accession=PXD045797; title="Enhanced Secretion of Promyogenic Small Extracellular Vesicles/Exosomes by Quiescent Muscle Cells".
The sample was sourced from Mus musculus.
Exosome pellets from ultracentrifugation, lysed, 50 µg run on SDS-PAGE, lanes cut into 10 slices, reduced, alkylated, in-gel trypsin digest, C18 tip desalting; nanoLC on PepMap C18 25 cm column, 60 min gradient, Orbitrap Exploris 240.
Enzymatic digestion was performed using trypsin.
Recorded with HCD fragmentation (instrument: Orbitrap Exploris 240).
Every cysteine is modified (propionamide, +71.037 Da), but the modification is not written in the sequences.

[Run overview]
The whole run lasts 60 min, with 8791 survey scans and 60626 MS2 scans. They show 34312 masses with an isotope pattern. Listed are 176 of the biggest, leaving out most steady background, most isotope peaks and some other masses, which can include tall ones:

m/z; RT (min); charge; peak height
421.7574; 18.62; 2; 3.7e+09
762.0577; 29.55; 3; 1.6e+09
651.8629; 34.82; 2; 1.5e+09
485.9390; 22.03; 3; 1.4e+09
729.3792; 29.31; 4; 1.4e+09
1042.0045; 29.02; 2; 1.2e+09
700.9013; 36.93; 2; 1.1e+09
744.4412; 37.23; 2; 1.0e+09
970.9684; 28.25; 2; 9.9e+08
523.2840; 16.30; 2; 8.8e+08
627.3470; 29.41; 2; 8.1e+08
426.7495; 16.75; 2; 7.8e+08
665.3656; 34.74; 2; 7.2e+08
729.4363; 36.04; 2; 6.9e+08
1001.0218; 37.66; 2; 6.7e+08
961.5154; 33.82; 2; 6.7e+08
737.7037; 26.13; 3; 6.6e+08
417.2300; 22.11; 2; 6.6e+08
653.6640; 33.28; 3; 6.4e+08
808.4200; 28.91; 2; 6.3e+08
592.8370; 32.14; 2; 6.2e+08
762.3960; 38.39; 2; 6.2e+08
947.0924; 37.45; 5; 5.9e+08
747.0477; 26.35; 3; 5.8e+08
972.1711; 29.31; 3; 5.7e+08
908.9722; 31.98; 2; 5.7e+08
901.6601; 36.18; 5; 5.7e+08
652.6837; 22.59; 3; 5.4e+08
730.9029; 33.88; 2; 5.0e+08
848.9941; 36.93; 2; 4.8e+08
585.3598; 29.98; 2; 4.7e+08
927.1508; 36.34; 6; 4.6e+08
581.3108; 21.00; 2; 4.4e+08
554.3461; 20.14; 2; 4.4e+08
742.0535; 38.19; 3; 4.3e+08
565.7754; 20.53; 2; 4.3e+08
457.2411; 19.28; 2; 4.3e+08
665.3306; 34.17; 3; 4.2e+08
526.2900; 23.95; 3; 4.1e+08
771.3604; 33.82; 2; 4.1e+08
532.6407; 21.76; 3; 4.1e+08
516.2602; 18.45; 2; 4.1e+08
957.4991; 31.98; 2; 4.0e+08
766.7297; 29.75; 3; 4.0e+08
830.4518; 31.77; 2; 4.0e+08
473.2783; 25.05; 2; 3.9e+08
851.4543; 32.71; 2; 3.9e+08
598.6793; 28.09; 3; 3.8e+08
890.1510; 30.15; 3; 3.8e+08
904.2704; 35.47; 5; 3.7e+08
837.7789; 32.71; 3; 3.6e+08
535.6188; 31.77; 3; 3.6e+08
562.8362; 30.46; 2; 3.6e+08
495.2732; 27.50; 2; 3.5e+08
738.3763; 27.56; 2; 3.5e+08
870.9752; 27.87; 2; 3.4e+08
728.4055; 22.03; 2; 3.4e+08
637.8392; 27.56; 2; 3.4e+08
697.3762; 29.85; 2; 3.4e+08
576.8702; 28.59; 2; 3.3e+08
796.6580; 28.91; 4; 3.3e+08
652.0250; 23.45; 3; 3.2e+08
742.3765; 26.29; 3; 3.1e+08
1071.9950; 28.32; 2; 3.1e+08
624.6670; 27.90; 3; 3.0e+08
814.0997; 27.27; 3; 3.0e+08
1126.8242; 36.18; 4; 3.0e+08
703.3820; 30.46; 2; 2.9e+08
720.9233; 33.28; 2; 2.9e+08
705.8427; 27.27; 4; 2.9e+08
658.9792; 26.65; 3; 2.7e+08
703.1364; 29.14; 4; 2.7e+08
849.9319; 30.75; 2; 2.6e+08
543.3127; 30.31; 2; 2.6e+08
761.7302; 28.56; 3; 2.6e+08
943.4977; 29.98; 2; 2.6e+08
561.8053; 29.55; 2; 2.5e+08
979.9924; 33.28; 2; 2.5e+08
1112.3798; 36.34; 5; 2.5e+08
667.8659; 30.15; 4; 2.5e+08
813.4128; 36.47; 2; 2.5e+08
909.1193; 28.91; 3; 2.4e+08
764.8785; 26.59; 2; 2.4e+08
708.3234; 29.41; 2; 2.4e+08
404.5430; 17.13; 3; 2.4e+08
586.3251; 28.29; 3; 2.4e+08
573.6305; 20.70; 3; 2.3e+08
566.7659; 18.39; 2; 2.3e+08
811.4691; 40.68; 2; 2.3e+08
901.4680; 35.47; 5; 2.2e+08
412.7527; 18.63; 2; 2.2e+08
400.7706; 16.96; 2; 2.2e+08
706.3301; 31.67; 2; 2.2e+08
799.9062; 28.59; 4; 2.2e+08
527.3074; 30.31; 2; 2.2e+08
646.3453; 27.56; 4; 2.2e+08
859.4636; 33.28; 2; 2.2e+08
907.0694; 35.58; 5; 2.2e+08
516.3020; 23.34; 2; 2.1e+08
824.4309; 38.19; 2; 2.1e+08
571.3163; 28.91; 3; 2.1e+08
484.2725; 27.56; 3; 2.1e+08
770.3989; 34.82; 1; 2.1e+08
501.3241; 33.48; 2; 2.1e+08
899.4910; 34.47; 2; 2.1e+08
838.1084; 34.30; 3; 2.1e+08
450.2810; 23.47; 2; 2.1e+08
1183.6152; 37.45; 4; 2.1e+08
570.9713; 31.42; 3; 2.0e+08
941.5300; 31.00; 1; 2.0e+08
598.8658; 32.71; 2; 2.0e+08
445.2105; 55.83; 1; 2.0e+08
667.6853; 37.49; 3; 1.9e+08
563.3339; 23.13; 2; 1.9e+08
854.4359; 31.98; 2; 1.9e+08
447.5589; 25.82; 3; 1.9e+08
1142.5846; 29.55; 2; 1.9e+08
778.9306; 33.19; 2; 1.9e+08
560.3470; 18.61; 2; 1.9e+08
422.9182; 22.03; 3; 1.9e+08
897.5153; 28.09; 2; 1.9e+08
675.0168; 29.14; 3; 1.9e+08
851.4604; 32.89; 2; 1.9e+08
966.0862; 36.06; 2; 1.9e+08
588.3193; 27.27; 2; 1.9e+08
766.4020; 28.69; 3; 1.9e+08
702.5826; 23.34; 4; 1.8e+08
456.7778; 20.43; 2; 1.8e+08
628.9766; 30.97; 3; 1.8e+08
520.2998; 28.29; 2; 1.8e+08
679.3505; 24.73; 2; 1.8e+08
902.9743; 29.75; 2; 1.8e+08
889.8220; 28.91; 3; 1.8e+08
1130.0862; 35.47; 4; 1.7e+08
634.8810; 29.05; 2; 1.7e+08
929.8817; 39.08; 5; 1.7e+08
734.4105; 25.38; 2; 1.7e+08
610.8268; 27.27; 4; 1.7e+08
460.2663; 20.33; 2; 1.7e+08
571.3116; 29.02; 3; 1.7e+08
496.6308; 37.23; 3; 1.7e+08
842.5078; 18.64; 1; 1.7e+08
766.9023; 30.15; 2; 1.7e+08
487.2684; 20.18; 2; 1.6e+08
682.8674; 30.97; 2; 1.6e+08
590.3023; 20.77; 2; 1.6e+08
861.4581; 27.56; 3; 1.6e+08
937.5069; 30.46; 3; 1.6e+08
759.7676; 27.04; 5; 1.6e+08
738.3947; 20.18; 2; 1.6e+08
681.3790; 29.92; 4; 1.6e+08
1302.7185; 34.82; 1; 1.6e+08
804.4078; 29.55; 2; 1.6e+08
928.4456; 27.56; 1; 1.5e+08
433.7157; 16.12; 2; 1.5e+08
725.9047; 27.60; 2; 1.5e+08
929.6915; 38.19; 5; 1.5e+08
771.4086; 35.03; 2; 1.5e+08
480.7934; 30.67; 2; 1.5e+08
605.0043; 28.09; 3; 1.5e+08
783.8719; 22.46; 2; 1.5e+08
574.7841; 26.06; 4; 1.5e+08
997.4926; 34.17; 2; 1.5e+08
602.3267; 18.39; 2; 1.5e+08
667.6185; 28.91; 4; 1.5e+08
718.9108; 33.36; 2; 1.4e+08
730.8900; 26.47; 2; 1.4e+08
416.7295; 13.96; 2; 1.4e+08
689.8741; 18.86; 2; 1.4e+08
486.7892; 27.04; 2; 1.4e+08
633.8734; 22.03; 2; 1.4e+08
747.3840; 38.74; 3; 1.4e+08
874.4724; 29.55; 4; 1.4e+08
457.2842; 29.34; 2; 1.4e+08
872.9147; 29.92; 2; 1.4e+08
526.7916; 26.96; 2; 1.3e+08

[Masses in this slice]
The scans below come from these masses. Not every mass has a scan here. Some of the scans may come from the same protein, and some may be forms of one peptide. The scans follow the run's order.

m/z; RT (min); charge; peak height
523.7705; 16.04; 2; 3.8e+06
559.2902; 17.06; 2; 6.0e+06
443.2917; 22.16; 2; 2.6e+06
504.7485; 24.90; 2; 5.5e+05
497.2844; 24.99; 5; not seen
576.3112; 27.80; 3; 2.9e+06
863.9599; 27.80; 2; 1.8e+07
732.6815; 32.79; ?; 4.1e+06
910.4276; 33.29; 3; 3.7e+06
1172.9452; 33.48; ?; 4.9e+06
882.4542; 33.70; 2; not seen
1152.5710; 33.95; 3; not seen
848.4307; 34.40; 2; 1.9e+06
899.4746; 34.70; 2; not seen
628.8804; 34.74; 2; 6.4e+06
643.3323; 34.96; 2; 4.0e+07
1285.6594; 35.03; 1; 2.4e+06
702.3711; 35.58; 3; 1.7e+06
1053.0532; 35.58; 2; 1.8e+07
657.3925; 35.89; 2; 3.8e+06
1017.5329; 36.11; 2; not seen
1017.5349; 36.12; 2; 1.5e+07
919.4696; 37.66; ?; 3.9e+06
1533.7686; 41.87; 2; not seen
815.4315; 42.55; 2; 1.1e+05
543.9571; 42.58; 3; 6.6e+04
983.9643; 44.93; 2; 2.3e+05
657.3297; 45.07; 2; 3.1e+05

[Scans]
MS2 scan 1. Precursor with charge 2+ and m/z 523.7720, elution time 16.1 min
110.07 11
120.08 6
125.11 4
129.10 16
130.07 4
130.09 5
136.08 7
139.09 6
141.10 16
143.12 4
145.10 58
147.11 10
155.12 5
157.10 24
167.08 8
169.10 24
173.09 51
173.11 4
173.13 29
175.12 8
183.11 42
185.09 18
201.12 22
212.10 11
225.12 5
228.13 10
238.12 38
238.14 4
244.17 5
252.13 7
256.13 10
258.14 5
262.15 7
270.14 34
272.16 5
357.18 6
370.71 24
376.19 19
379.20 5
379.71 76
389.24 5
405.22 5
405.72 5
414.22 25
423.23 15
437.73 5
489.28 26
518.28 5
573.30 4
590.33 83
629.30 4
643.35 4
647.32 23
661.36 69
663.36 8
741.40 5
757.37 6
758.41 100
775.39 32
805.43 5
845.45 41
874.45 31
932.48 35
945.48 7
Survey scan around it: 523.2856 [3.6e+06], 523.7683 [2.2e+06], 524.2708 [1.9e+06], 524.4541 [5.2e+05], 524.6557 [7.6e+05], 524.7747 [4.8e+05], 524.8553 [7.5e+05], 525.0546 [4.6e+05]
Peaks accounted for:
- y1, 147.11
- y3, 389.24
- y4, 518.28
- y5, 647.32
- y6, 775.39
- y7, 874.45
- y7²⁺, 437.73
- y8, 945.48
- b2, 173.09
- b3, 272.16
- y1-H2O, 129.10
- y1-NH3, 130.09
- y2-H2O, 258.14
- y6-H2O, 757.37
- a2, 145.10
- a3, 244.17
- int VQE, 357.18
Top hit: TAVQEELEK (confidence 0.99)

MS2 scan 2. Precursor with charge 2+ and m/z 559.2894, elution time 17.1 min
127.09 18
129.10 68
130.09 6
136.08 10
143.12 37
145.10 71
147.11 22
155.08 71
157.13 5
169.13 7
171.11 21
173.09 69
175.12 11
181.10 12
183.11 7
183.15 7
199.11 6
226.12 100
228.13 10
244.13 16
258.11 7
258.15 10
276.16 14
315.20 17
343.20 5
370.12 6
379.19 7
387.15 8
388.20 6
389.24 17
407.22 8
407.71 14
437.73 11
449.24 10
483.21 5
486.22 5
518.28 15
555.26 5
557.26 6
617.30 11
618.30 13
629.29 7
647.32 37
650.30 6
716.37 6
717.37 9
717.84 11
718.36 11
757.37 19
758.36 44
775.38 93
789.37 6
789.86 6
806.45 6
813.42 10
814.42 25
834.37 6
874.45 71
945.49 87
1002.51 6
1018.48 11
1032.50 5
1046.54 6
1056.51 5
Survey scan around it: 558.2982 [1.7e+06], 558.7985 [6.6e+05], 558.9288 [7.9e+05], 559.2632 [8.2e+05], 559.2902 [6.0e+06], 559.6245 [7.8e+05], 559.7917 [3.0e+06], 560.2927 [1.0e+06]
Compared with scan 1, this peptide measures about 71.03 Da heavier. The peaks in common include that scan's y1, y3, y4, y5, y6, y7, y7²⁺ and y8. Shifted by that mass: scan 1's b2 to 244.13 (b3 here), b3 to 343.20 (b4 here).
Peaks accounted for:
- y1, 147.11
- y2, 276.16
- y3, 389.24
- y4, 518.28
- y5, 647.32
- y6, 775.38
- y6²⁺, 388.20
- y7, 874.45
- y7²⁺, 437.73
- y8, 945.49
- y9, 1046.54
- b2, 173.09
- b3, 244.13
- b4, 343.20
- y1-H2O, 129.10
- y1-NH3, 130.09
- y2-H2O, 258.15
- y6-H2O, 757.37
- y6-NH3, 758.36
- y6-H2O²⁺, 379.19
- b2-H2O, 155.08
- b3-H2O, 226.12
- a2, 145.10
- a4, 315.20
- int AV-CO, 143.12
- int AV, 171.11
- int VQ, 228.13
- int QE, 258.11
- int QEE, 387.15
- int VQEE, 486.22
Top hit: ATAVQEELEK (confidence 0.99)

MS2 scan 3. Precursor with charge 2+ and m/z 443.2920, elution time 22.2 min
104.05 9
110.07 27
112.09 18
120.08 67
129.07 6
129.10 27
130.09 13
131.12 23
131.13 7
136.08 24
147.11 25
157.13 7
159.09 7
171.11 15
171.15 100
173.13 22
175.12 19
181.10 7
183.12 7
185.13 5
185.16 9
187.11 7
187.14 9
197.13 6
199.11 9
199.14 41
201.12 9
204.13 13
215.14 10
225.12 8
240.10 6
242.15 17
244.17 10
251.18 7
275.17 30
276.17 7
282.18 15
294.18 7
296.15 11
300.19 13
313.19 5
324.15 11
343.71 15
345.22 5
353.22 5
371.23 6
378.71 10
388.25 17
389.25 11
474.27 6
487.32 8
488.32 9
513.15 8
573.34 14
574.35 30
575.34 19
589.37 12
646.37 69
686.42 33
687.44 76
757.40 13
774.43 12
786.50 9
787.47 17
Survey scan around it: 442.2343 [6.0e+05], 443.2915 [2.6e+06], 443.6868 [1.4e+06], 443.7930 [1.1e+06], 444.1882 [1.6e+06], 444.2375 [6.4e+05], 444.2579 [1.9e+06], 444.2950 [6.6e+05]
Peaks accounted for:
- y1, 147.11
- y2, 204.13
- y3, 275.17
- y4, 388.25
- y5, 487.32
- y5²⁺, 244.17
- y6, 574.35
- y7, 687.44
- y8, 786.50
- b2, 199.14
- y1-H2O, 129.10
- y1-NH3, 130.09
- y2-NH3, 187.11
- y4-NH3, 371.23
- a2, 171.15
- int IAG, 242.15
- int VLS-H2O, 282.18
- int VLS, 300.19
Top hit: VVLSVIAGK (confidence 0.99)

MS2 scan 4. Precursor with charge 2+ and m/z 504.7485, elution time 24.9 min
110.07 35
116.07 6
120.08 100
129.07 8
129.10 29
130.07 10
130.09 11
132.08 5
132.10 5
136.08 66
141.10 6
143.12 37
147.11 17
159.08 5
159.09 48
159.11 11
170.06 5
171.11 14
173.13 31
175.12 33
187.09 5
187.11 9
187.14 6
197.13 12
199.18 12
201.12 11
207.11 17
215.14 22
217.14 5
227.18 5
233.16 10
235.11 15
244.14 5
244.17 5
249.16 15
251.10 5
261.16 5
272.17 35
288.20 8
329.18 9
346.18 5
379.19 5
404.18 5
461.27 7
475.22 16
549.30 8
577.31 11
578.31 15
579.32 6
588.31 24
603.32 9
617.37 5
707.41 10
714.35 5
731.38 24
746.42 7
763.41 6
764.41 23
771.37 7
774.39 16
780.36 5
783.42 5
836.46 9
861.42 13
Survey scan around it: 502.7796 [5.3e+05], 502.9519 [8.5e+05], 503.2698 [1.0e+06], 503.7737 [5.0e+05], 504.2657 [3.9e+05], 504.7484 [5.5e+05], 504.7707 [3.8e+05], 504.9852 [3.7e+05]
Peaks accounted for:
- y1, 175.12
- y3, 346.18
- y4, 475.22
- y5, 588.31
- y6, 774.39
- y7, 861.42
- b2, 235.11
- y6-NH3²⁺, 379.19
- a2, 207.11
- imm F, 120.08
- imm W, 159.09
Top hit: FSWLENGR (confidence 0.99)

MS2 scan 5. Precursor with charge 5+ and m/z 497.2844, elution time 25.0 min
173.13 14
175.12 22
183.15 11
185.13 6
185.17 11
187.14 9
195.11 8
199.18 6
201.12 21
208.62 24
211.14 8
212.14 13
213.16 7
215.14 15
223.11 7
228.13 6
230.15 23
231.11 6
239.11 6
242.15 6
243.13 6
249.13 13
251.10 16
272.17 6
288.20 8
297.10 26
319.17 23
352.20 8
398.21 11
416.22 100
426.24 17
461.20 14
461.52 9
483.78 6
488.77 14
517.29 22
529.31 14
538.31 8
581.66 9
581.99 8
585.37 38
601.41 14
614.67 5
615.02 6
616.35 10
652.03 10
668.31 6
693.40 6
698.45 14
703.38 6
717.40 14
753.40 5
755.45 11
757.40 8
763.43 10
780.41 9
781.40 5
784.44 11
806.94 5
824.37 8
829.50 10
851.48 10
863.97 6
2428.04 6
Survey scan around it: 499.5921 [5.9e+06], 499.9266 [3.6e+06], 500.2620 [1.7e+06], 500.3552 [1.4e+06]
Peaks accounted for:
- y1, 175.12
- y3, 319.17
- y4, 416.22
- y4²⁺, 208.62
- y8, 851.48
- y8²⁺, 426.24
- y14³⁺, 538.31
- b2, 230.15
- b5, 529.31
- b7, 757.40
- b17³⁺, 652.03
- y4-H2O, 398.21
- b2-H2O, 212.14
Top hit: TKIEGLDIHFIHVKPPQLPSGR (confidence 0.90)

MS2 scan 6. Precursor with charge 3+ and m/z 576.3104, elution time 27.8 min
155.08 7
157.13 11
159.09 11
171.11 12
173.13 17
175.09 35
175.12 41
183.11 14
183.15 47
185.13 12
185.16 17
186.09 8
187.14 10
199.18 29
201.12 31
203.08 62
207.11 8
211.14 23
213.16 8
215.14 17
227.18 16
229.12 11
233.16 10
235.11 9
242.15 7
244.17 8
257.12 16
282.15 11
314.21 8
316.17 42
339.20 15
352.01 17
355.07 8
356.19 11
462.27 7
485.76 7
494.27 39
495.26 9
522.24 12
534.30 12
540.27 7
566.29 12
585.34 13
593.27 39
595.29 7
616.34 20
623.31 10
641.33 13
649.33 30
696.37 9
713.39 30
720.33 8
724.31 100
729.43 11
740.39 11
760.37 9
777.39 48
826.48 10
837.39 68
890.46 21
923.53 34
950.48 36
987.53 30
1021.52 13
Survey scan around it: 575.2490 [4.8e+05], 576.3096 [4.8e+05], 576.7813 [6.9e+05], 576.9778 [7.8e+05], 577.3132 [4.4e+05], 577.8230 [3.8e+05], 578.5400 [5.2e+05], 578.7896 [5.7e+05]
Peaks accounted for:
- y1, 175.12
- y4, 534.30
- y5, 649.33
- y6, 777.39
- y7, 890.46
- y8, 987.53
- y8²⁺, 494.27
- b2, 229.12
- b7, 641.33
- b8, 740.39
- y5-CH4SO, 585.34
- y5-H2O²⁺, 316.17
- y6-NH3, 760.37
- y7-CH4SO, 826.48
- y8-CH4SO, 923.53
- y8-CH4SO²⁺, 462.27
- y8-NH3²⁺, 485.76
- b3-H2O, 282.15
- b6-H2O, 566.29
- b7-H2O, 623.31
- a2, 201.12
- int AGQ, 257.12
- int PLQ, 339.20
- int VAGQ, 356.19
Top hit: EVAGQVGVPLQDLM[Oxidation]VR (confidence 0.99)

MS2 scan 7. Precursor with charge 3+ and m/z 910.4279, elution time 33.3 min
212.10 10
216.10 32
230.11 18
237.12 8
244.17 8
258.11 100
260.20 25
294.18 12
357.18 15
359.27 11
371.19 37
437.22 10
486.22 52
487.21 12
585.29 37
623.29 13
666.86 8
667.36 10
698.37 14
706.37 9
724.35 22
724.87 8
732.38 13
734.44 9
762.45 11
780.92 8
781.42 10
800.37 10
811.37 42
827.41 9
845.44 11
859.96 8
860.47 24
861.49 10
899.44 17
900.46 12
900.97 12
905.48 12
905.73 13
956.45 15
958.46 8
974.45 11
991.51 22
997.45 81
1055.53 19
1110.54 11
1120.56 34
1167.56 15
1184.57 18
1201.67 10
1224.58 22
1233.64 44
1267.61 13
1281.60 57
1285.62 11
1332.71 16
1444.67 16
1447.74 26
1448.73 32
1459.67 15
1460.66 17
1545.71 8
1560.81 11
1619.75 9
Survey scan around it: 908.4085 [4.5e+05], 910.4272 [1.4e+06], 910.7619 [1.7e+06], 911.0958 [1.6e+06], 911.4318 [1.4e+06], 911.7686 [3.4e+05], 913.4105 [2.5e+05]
Peaks accounted for:
- y3, 437.22
- y4, 623.29
- y5, 724.35
- y6, 811.37
- y7, 997.45
- y8, 1110.54
- y9, 1167.56
- y10, 1224.58
- y11, 1281.60
- y12, 1444.67
- y13, 1545.71
- b2, 216.10
- b7, 800.37
- b8, 899.44
- b9, 956.45
- b10, 1055.53
- b11, 1184.57
- b12, 1285.62
- b16, 1619.75
- b12-H2O, 1267.61
Top hit: SQVGYHQVGVETYGGGIWSTWFDR (confidence 0.99)

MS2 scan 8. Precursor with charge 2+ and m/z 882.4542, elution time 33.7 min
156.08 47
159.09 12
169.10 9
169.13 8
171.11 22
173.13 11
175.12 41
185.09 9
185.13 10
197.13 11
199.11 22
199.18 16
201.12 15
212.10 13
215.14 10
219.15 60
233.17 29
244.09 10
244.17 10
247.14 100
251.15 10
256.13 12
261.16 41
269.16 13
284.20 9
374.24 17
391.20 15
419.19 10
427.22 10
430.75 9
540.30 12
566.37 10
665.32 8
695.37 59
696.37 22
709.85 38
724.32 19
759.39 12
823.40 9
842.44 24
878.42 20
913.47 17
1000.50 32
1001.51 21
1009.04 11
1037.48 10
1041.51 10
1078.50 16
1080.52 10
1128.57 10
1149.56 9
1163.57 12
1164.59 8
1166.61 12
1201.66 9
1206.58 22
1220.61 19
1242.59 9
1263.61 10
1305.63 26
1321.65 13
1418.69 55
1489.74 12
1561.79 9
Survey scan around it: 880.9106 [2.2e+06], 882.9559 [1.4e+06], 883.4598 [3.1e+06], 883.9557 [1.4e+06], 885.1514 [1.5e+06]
Peaks accounted for:
- y1, 156.08
- y2, 269.16
- y6, 695.37
- y7, 842.44
- y8, 913.47
- y9, 1000.50
- y10, 1163.57
- y11, 1220.61
- y12, 1321.65
- y13, 1418.69
- y13²⁺, 709.85
- y14²⁺, 759.39
- b2, 247.14
- b11, 1166.61
- y2-H2O, 251.15
- a2, 219.15
- int VP-CO, 169.13
- int PT-CO, 171.11
- int PS, 185.09
- int VP, 197.13
- int PT, 199.11
- int PTG, 256.13
- int PTGY, 419.19
- int PSEI, 427.22
- int PSEIL, 540.30
Top hit: VFVPTGYSAFPSEILH (confidence 0.99)

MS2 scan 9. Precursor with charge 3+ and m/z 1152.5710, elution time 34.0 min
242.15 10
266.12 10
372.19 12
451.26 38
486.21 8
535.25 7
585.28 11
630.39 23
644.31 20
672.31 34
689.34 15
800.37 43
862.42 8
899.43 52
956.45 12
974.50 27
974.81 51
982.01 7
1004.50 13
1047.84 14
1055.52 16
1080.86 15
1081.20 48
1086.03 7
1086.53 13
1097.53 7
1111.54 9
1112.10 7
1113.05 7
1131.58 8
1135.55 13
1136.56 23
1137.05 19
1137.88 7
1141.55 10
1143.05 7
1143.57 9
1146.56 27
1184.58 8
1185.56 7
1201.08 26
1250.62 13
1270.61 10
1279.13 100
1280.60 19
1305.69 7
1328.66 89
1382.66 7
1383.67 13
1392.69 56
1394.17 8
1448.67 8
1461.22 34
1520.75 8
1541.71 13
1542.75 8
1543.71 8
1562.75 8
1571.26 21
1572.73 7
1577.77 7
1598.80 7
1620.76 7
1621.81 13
Relative to scan 7, this peptide measures about 726.43 Da heavier. Recurring here: scan 7's b7, b8, b9, b10 and b11.
Peaks accounted for:
- y6, 630.39
- y8²⁺, 451.26
- y14²⁺, 862.42
- y18²⁺, 1004.50
- y19²⁺, 1086.03
- y20²⁺, 1136.56
- y21²⁺, 1201.08
- y22²⁺, 1250.62
- y23²⁺, 1279.13
- y24²⁺, 1328.66
- y25²⁺, 1392.69
- y26²⁺, 1461.22
- y27²⁺, 1542.75
- y28²⁺, 1571.26
- y28³⁺, 1047.84
- y29³⁺, 1080.86
- b4, 372.19
- b5, 535.25
- b6, 672.31
- b7, 800.37
- b8, 899.43
- b9, 956.45
- b10, 1055.52
- b11, 1184.58
- b13, 1448.67
- b15, 1562.75
- y13-NH3, 1520.75
- y23-NH3²⁺, 1270.61
- y25-H2O²⁺, 1383.67
- a6, 644.31
- parent-H2O³⁺, 1146.56
- int LAG, 242.15
- int HQ, 266.12
- int GYHQ, 486.21
- y29³⁺ isotope, 1081.20
- y19²⁺ isotope, 1086.53
Top hit: SQVGYHQVGVETYGGGIWSTWFDRDLTLAGR (confidence 0.90)

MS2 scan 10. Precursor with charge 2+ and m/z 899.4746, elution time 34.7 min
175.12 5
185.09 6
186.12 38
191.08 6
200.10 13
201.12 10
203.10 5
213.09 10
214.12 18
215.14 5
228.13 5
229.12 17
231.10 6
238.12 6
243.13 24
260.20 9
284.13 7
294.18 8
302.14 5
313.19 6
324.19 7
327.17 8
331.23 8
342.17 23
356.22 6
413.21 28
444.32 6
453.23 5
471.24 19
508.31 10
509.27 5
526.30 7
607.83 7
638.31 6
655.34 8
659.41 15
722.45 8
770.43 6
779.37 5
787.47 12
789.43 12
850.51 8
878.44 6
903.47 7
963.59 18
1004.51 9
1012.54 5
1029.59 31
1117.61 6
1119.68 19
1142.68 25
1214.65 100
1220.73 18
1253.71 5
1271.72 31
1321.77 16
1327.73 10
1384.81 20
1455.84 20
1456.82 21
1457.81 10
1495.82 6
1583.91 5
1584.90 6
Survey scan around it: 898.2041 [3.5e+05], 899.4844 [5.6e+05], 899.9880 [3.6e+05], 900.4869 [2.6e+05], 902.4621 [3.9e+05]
Peaks accounted for:
- y2, 294.18
- y4, 508.31
- y6, 722.45
- y7, 850.51
- y8, 963.59
- y10, 1119.68
- y11, 1220.73
- y12, 1321.77
- y13, 1495.82
- b2, 231.10
- b3, 302.14
- b2-H2O, 213.09
- b3-H2O, 284.13
- a2, 203.10
Top hit: ETACTTGVLQTLTLFK isolated at M+1 (confidence 0.99)

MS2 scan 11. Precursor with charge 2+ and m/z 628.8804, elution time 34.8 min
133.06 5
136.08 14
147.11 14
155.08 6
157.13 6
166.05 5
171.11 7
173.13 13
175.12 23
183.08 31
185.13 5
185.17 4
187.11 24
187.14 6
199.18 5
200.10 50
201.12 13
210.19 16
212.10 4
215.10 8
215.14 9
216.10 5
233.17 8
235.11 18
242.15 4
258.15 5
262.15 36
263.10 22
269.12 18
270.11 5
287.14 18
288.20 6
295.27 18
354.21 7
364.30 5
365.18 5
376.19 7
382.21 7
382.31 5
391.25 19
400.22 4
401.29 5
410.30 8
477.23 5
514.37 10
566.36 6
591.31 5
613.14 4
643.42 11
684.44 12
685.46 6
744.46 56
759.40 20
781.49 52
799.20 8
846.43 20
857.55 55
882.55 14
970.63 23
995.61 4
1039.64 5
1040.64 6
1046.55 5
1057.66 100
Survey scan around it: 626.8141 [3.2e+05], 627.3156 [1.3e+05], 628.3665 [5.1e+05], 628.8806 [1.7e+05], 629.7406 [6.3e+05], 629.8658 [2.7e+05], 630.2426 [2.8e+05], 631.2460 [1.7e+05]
Peaks accounted for:
- y1, 175.12
- y2, 288.20
- y3, 401.29
- y4, 514.37
- y5, 643.42
- y6, 744.46
- y7, 857.55
- y8, 970.63
- y9, 1057.66
- b2, 200.10
- b3, 287.14
- b4, 400.22
- y9-NH3, 1040.64
- b2-NH3, 183.08
- b3-H2O, 269.12
- b3-NH3, 270.11
- b4-H2O, 382.21
- int SL-CO, 173.13
- int LT-CO, 187.14
- int SL, 201.12
- int LT, 215.14
- int QS, 216.10
Top hit: AQSLLTELILR (confidence 0.99)

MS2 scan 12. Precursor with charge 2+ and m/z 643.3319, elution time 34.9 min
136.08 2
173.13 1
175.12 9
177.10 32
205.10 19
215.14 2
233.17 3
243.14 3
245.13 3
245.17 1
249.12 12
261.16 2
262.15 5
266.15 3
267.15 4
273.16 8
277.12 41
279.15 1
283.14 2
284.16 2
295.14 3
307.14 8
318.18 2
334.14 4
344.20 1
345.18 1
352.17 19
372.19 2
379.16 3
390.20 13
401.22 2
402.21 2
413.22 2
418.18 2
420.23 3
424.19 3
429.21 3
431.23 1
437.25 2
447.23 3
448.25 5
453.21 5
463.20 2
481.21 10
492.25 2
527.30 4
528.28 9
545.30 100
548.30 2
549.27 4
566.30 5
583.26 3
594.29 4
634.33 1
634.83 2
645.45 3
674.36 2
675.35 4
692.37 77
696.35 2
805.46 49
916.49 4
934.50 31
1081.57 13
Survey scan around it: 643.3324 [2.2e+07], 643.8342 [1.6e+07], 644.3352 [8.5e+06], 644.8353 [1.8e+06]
Peaks accounted for:
- y1, 175.12
- y2, 262.15
- y4, 448.25
- y5, 545.30
- y5²⁺, 273.16
- y6, 692.37
- y7, 805.46
- y8, 934.50
- y9, 1081.57
- b2, 205.10
- b3, 352.17
- b4, 481.21
- b5, 594.29
- y2-NH3, 245.13
- y3-NH3, 344.20
- y4-NH3, 431.23
- y5-H2O, 527.30
- y5-NH3, 528.28
- y6-H2O, 674.36
- y6-NH3, 675.35
- y8-H2O, 916.49
- b4-H2O, 463.20
- a2, 177.10
- a4, 453.21
- a5, 566.30
- parent-H2O²⁺, 634.33
- int EL-CO, 215.14
- int LF-CO, 233.17
- int EL, 243.14
- int FE-CO, 249.12
- int LF, 261.16
- int PSV-H2O, 266.15
- int FF-CO, 267.15
- int FE, 277.12
- int PSV, 284.16
- int FF, 295.14
- int FEL-H2O, 372.19
- int FEL, 390.20
- int FFE, 424.19
- parent-H2O²⁺ isotope, 634.83
Top hit: GFFELFPSVSR (confidence 0.99)

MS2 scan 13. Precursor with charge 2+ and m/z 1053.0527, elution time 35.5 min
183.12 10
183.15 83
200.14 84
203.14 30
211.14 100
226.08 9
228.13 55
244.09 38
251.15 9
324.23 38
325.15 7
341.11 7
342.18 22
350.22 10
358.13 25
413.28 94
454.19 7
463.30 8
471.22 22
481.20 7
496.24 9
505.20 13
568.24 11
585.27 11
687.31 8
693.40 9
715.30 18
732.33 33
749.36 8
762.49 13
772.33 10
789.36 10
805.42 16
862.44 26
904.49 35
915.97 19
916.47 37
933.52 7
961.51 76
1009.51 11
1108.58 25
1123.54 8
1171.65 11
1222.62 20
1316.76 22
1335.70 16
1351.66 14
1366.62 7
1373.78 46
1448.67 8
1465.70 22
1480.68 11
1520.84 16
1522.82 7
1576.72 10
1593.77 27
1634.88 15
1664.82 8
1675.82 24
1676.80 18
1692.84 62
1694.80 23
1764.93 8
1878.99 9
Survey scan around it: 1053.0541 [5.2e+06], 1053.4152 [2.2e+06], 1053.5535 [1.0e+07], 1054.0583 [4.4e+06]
Peaks accounted for:
- y2, 203.14
- y4, 413.28
- y7, 762.49
- y12, 1316.76
- y13, 1373.78
- y14, 1520.84
- y15, 1634.88
- b2, 228.13
- b3, 342.18
- b4, 471.22
- b5, 585.27
- b6, 732.33
- b13, 1480.68
- b14, 1593.77
- b15, 1692.84
- b3-NH3, 325.15
- b4-NH3, 454.19
- b5-NH3, 568.24
- b6-NH3, 715.30
- b7-NH3, 772.33
- b14-NH3, 1576.72
- b15-NH3, 1675.82
- a2, 200.14
- int PI-CO, 183.15
- int PI, 211.14
- int NE-H2O, 226.08
- int NE, 244.09
- int IH, 251.15
- int PIL, 324.23
- int HLV, 350.22
- int NEN, 358.13
- int IHLV, 463.30
- int NENF, 505.20
Top hit: NINENFGPNTEIHLVPILA (confidence 0.99)

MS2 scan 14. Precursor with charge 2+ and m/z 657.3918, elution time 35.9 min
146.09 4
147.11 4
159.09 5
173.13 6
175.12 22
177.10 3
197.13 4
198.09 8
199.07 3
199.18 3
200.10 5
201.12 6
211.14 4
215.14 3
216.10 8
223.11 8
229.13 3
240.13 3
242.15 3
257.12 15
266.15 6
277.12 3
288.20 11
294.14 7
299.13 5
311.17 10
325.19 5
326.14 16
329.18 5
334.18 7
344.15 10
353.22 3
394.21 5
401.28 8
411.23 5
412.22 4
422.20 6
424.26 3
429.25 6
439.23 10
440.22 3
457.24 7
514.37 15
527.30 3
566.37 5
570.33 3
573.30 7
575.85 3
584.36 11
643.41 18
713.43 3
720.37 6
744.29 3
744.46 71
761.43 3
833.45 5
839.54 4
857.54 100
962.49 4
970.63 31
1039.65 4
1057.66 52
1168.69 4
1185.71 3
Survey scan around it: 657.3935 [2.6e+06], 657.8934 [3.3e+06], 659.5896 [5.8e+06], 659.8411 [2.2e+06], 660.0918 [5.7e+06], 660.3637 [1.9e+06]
Against scan 11, the neutral mass is about 57.02 Da heavier. Recurring here: scan 11's y2, y3, y4, y5, y6, y7, y8 and y9. Shifted by that mass: scan 11's b2 to 257.12 (b3 here), b4 to 457.24 (b5 here).
Peaks accounted for:
- y1, 175.12
- y2, 288.20
- y3, 401.28
- y4, 514.37
- y5, 643.41
- y6, 744.46
- y7, 857.54
- y8, 970.63
- y9, 1057.66
- y10, 1185.71
- b3, 257.12
- b5, 457.24
- y7-H2O, 839.54
- y9-H2O, 1039.65
- y10-NH3, 1168.69
- y10-H2O²⁺, 584.36
- b4-H2O, 326.14
- b5-H2O, 439.23
- a3, 229.13
- a5, 429.25
- int SL-CO, 173.13
- int LT-H2O, 197.13
- int QS-H2O, 198.09
- int AQ, 200.10
- int SL, 201.12
- int LT, 215.14
- int QS, 216.10
- int QSL-H2O, 311.17
- int QSL, 329.18
Top hit: GAQSLLTELILR (confidence 0.99)

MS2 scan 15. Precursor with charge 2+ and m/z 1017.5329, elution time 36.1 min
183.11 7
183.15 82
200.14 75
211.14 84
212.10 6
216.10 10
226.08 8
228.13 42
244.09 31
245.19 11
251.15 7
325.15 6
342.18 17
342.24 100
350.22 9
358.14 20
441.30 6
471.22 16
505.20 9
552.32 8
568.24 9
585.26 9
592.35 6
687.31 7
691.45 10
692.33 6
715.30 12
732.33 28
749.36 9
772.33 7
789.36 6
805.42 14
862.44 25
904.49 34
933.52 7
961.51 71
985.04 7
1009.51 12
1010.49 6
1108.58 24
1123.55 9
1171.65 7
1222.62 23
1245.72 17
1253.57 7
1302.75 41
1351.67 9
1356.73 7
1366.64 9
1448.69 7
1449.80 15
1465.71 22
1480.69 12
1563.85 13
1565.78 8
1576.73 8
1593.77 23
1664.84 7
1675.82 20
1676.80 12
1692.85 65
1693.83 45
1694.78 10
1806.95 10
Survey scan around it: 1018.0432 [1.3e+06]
Compared with scan 13, the neutral mass is about 71.04 Da lighter. Recurring here: that scan's b2, b3, b4, b5, b6, b13, b14 and b15. Moved by the same mass: that scan's y4 to 342.24 (y3 here), y7 to 691.45 (y6 here), y12 to 1245.72 (y11 here), y13 to 1302.75 (y12 here), y14 to 1449.80 (y13 here).
Peaks accounted for:
- y2, 245.19
- y3, 342.24
- y4, 441.30
- y6, 691.45
- y11, 1245.72
- y12, 1302.75
- y13, 1449.80
- y14, 1563.85
- y16, 1806.95
- b2, 228.13
- b3, 342.18
- b4, 471.22
- b5, 585.26
- b6, 732.33
- b7, 789.36
- b13, 1480.69
- b14, 1593.77
- b15, 1692.85
- b3-NH3, 325.15
- b5-NH3, 568.24
- b6-NH3, 715.30
- b7-NH3, 772.33
- b14-NH3, 1576.73
- b15-NH3, 1675.82
- a2, 200.14
- a14, 1565.78
- a15, 1664.84
- int PI-CO, 183.15
- int PI, 211.14
- int PN, 212.10
- int NT, 216.10
- int NE-H2O, 226.08
- int NE, 244.09
- int IH, 251.15
- int HLV, 350.22
- int NEN, 358.14
- int NENF, 505.20
Top hit: NINENFGPNTEIHLVPIL (confidence 0.99)

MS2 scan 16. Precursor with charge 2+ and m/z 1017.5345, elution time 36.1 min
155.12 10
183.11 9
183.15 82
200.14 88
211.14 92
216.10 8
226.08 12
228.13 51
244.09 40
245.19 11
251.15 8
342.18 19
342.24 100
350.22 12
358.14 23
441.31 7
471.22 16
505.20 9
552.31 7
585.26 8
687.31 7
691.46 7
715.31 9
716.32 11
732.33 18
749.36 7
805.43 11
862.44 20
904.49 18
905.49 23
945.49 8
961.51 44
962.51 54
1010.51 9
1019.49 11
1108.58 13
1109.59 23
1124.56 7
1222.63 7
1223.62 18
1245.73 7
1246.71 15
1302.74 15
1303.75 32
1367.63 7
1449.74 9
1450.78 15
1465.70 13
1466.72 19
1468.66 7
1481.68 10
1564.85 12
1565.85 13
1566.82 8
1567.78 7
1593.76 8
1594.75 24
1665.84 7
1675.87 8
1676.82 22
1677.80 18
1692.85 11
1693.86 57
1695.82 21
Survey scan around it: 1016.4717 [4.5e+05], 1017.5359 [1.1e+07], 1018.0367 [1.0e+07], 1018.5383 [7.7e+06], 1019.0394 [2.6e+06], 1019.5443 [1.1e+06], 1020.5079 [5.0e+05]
Same precursor as scan 15 and at about the same time. Shared peaks include that scan's b14, b15, y2, y3, y4, y6, y11 and y12.
Peaks accounted for:
- y2, 245.19
- y3, 342.24
- y4, 441.31
- y6, 691.46
- y11, 1245.73
- y12, 1302.74
- b2, 228.13
- b3, 342.18
- b4, 471.22
- b5, 585.26
- b6, 732.33
- b14, 1593.76
- b15, 1692.85
- y15-NH3, 1675.87
- b6-NH3, 715.31
- a2, 200.14
- int HLV, 350.22
- int NEN, 358.14
- int NENF, 505.20
Top hit: NINENFGPNTEIHLVPIL (confidence 0.99)

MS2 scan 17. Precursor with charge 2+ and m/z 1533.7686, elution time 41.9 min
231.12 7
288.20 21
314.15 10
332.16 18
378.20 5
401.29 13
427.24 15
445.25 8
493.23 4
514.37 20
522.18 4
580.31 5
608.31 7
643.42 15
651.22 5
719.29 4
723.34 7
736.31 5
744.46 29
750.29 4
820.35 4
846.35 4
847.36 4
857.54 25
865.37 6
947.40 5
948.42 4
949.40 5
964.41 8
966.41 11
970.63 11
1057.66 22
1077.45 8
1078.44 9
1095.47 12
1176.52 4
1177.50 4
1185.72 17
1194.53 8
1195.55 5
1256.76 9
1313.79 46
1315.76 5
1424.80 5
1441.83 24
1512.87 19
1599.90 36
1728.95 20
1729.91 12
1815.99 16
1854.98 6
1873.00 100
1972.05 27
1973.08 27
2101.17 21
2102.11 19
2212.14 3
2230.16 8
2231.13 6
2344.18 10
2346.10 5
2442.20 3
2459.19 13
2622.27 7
Relative to scan 14, this peptide measures about 1752.75 Da heavier. Shared peaks include scan 14's y3, y4, y5, y6, y7, y8, y9 and y10.
Peaks accounted for:
- y2, 288.20
- y3, 401.29
- y4, 514.37
- y5, 643.42
- y6, 744.46
- y7, 857.54
- y8, 970.63
- y9, 1057.66
- y10, 1185.72
- y11, 1256.76
- y12, 1313.79
- y13, 1441.83
- y14, 1512.87
- y15, 1599.90
- y16, 1728.95
- y17, 1815.99
- y18, 1873.00
- y19, 1972.05
- y21, 2230.16
- y22, 2344.18
- y23, 2459.19
- y24, 2622.27
- b2, 231.12
- b3, 332.16
- b4, 445.25
- b5, 608.31
- b6, 723.34
- b8, 966.41
- b9, 1095.47
- b10, 1194.53
- y13-NH3, 1424.80
- y18-H2O, 1854.98
- y21-H2O, 2212.14
- y23-NH3, 2442.20
- b3-H2O, 314.15
- b4-H2O, 427.24
- b7-NH3, 820.35
- b8-H2O, 948.42
- b8-NH3, 949.40
- b9-H2O, 1077.45
- b9-NH3, 1078.44
- b10-H2O, 1176.52
- b10-NH3, 1177.50
- a5, 580.31
- int TLY, 378.20
- int TLYD, 493.23
- int YDNE, 522.18
Top hit: MVTLYDNEEVGSESAQGAQSLLTELILR (confidence 0.99)

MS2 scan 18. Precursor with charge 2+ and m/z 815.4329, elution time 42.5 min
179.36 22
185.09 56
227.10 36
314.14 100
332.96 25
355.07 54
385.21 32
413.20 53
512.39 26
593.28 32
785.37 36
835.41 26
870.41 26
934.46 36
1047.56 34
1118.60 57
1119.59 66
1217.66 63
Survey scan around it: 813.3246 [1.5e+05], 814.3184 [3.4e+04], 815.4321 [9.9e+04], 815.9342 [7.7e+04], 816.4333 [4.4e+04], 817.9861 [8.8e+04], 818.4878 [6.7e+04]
Peaks accounted for:
- y4, 593.28
- y6, 835.41
- y7, 934.46
- y8, 1047.56
- y9, 1118.60
- y10, 1217.66
- b2, 185.09
- b3, 314.14
- b4, 413.20
- a4, 385.21
- int PE, 227.10
Top hit: SPEVVALVLEEMWK (confidence 0.99)

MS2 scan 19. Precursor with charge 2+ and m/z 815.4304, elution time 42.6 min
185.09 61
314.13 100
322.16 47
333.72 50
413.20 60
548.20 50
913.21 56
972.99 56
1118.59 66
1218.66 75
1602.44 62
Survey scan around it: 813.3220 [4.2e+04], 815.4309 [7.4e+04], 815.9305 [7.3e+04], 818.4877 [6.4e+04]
The same precursor as scan 18 and at about the same time. The peaks in common include scan 18's b2, b3, b4 and y9.
Peaks accounted for:
- y9, 1118.59
- b2, 185.09
- b3, 314.13
- b4, 413.20
Top hit: SPEVVALVLEEMWK (confidence 0.90)

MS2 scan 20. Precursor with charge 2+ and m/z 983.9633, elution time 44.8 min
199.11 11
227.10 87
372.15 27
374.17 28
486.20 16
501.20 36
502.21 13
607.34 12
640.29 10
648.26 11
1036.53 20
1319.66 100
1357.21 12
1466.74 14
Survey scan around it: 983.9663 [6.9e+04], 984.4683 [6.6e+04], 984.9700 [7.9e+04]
Peaks accounted for:
- y5, 607.34
- y9, 1036.53
- y11, 1319.66
- b3, 372.15
- b4, 501.20
- b5, 648.26
- int PE-CO, 199.11
- int PE, 227.10
- int PEF, 374.17
- int PWSD, 486.20
Top hit: [Gln->pyro-Glu]-QYPEFPWSDVQAEIFK (confidence 0.90)

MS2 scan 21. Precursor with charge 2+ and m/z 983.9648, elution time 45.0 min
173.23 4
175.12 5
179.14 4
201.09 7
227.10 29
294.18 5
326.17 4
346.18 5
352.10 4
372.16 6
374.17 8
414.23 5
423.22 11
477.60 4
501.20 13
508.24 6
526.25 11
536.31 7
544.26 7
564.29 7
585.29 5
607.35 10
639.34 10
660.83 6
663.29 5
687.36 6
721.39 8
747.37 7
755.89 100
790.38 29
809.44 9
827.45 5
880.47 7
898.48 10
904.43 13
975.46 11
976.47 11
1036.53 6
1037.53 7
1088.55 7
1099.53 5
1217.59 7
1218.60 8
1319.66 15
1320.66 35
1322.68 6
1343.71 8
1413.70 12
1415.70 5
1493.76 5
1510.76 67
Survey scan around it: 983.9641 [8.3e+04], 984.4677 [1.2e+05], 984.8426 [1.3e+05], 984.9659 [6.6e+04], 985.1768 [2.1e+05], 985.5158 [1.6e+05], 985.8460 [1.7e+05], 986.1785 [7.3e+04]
The same precursor as scan 20 and at about the same time. The peaks in common include that scan's b3, b4, y5, y9 and y11.
Peaks accounted for:
- y2, 294.18
- y4, 536.31
- y5, 607.35
- y9, 1036.53
- y11, 1319.66
- b3, 372.16
- b4, 501.20
- y9 isotope, 1037.53
Top hit: [Gln->pyro-Glu]-QYPEFPWSDVQAEIFK (confidence 0.90)
Probable co-eluting peptide: EAIETIVAAMSNLVPPVELANPENQFR [z=3] - y1 175.12, b2 201.09, b5 544.26, y4 564.29, y6 790.38, b8 827.45, b9 898.48, y8 975.46, y9 1088.55, y10 1217.59, y12 1413.70, y13 1510.76

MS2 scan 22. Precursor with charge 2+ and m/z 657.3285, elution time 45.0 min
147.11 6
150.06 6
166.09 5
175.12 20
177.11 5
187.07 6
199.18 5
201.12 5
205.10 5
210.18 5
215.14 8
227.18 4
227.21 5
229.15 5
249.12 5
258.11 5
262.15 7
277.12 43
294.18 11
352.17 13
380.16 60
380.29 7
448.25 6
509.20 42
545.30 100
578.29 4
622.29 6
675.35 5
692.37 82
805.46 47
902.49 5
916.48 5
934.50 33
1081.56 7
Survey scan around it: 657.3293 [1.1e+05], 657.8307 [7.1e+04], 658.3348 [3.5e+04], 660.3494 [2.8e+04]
Relative to scan 12, the neutral mass is about 27.99 Da heavier. The peaks in common include that scan's y1, y2, y4, y5, y6, y7, y8 and y9. Shifted by that mass: that scan's b3 to 380.16, b4 to 509.20, b5 to 622.29.
Peaks accounted for:
- y1, 175.12
- y2, 262.15
- y4, 448.25
- y5, 545.30
- y6, 692.37
- y7, 805.46
- y8, 934.50
- y9, 1081.56
- b3, 380.16
- b4, 509.20
- b5, 622.29
- y6-NH3, 675.35
- y8-H2O, 916.48
- a2, 205.10
- a3, 352.17
- int FE-CO, 249.12
- int FE, 277.12
Top hit: [Formyl]-GFFELFPSVSR (confidence 0.90)

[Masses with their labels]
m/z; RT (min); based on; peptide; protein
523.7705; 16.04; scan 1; TAVQEELEK; Dnpep
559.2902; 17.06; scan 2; ATAVQEELEK; Dnpep
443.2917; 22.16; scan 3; VVLSVIAGK; Cd80
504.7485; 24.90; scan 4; FSWLENGR; Cd80
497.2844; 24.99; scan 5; TKIEGLDIHFIHVKPPQLPSGR; Ephx1
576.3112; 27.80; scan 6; EVAGQVGVPLQDLM[Oxidation]VR; Dnpep
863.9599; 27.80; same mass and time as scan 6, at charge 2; EVAGQVGVPLQDLM[Oxidation]VR; Dnpep
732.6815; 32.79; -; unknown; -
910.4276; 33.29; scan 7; SQVGYHQVGVETYGGGIWSTWFDR; Dnpep
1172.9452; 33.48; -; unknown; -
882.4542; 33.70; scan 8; VFVPTGYSAFPSEILH; Ephx1
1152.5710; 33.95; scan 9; SQVGYHQVGVETYGGGIWSTWFDRDLTLAGR; Dnpep
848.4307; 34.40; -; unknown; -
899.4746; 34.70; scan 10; ETACTTGVLQTLTLFK isolated at M+1; Dnpep
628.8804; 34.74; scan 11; AQSLLTELILR; Dnpep
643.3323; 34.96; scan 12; GFFELFPSVSR; Dnpep
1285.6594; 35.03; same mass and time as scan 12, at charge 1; GFFELFPSVSR; Dnpep
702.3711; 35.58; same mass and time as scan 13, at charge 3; NINENFGPNTEIHLVPILA; Dnpep
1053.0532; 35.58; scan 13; NINENFGPNTEIHLVPILA; Dnpep
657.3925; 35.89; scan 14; GAQSLLTELILR; Dnpep
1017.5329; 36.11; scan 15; NINENFGPNTEIHLVPIL; Dnpep
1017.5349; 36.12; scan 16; NINENFGPNTEIHLVPIL; Dnpep
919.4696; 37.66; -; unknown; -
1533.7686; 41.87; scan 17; MVTLYDNEEVGSESAQGAQSLLTELILR; Dnpep
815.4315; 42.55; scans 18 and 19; SPEVVALVLEEMWK; Ttll12
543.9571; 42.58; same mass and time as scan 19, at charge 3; SPEVVALVLEEMWK; Ttll12
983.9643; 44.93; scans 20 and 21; [Gln->pyro-Glu]-QYPEFPWSDVQAEIFK; Ttll12
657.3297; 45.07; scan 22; [Formyl]-GFFELFPSVSR; Dnpep

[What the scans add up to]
- Scans 1, 2, 6, 7, 9, 10, 11, 12, 13, 14, 15, 16, 17 and 22: 12 peptides of Aspartyl aminopeptidase (Dnpep, Q9Z2W0). These scans cover residues 107-137, 172-199, 292-319, 391-406 and 442-468 of its 473 residues.
- Scans 3 and 4: 2 peptides of T-lymphocyte activation antigen CD80 (Cd80, Q00609). These scans cover residues 76-84 and 176-183 of its 306 residues.
- Scans 5 and 8: 2 peptides of Epoxide hydrolase 1 (Ephx1, Q9D379). These scans cover residues 118-139 and 392-407 of its 455 residues.
- Scans 18, 19, 20 and 21: 2 peptides of Tubulin--tyrosine ligase-like protein 12 (Ttll12, Q3UDE2). These scans cover residues 154-167 and 533-548 of its 639 residues.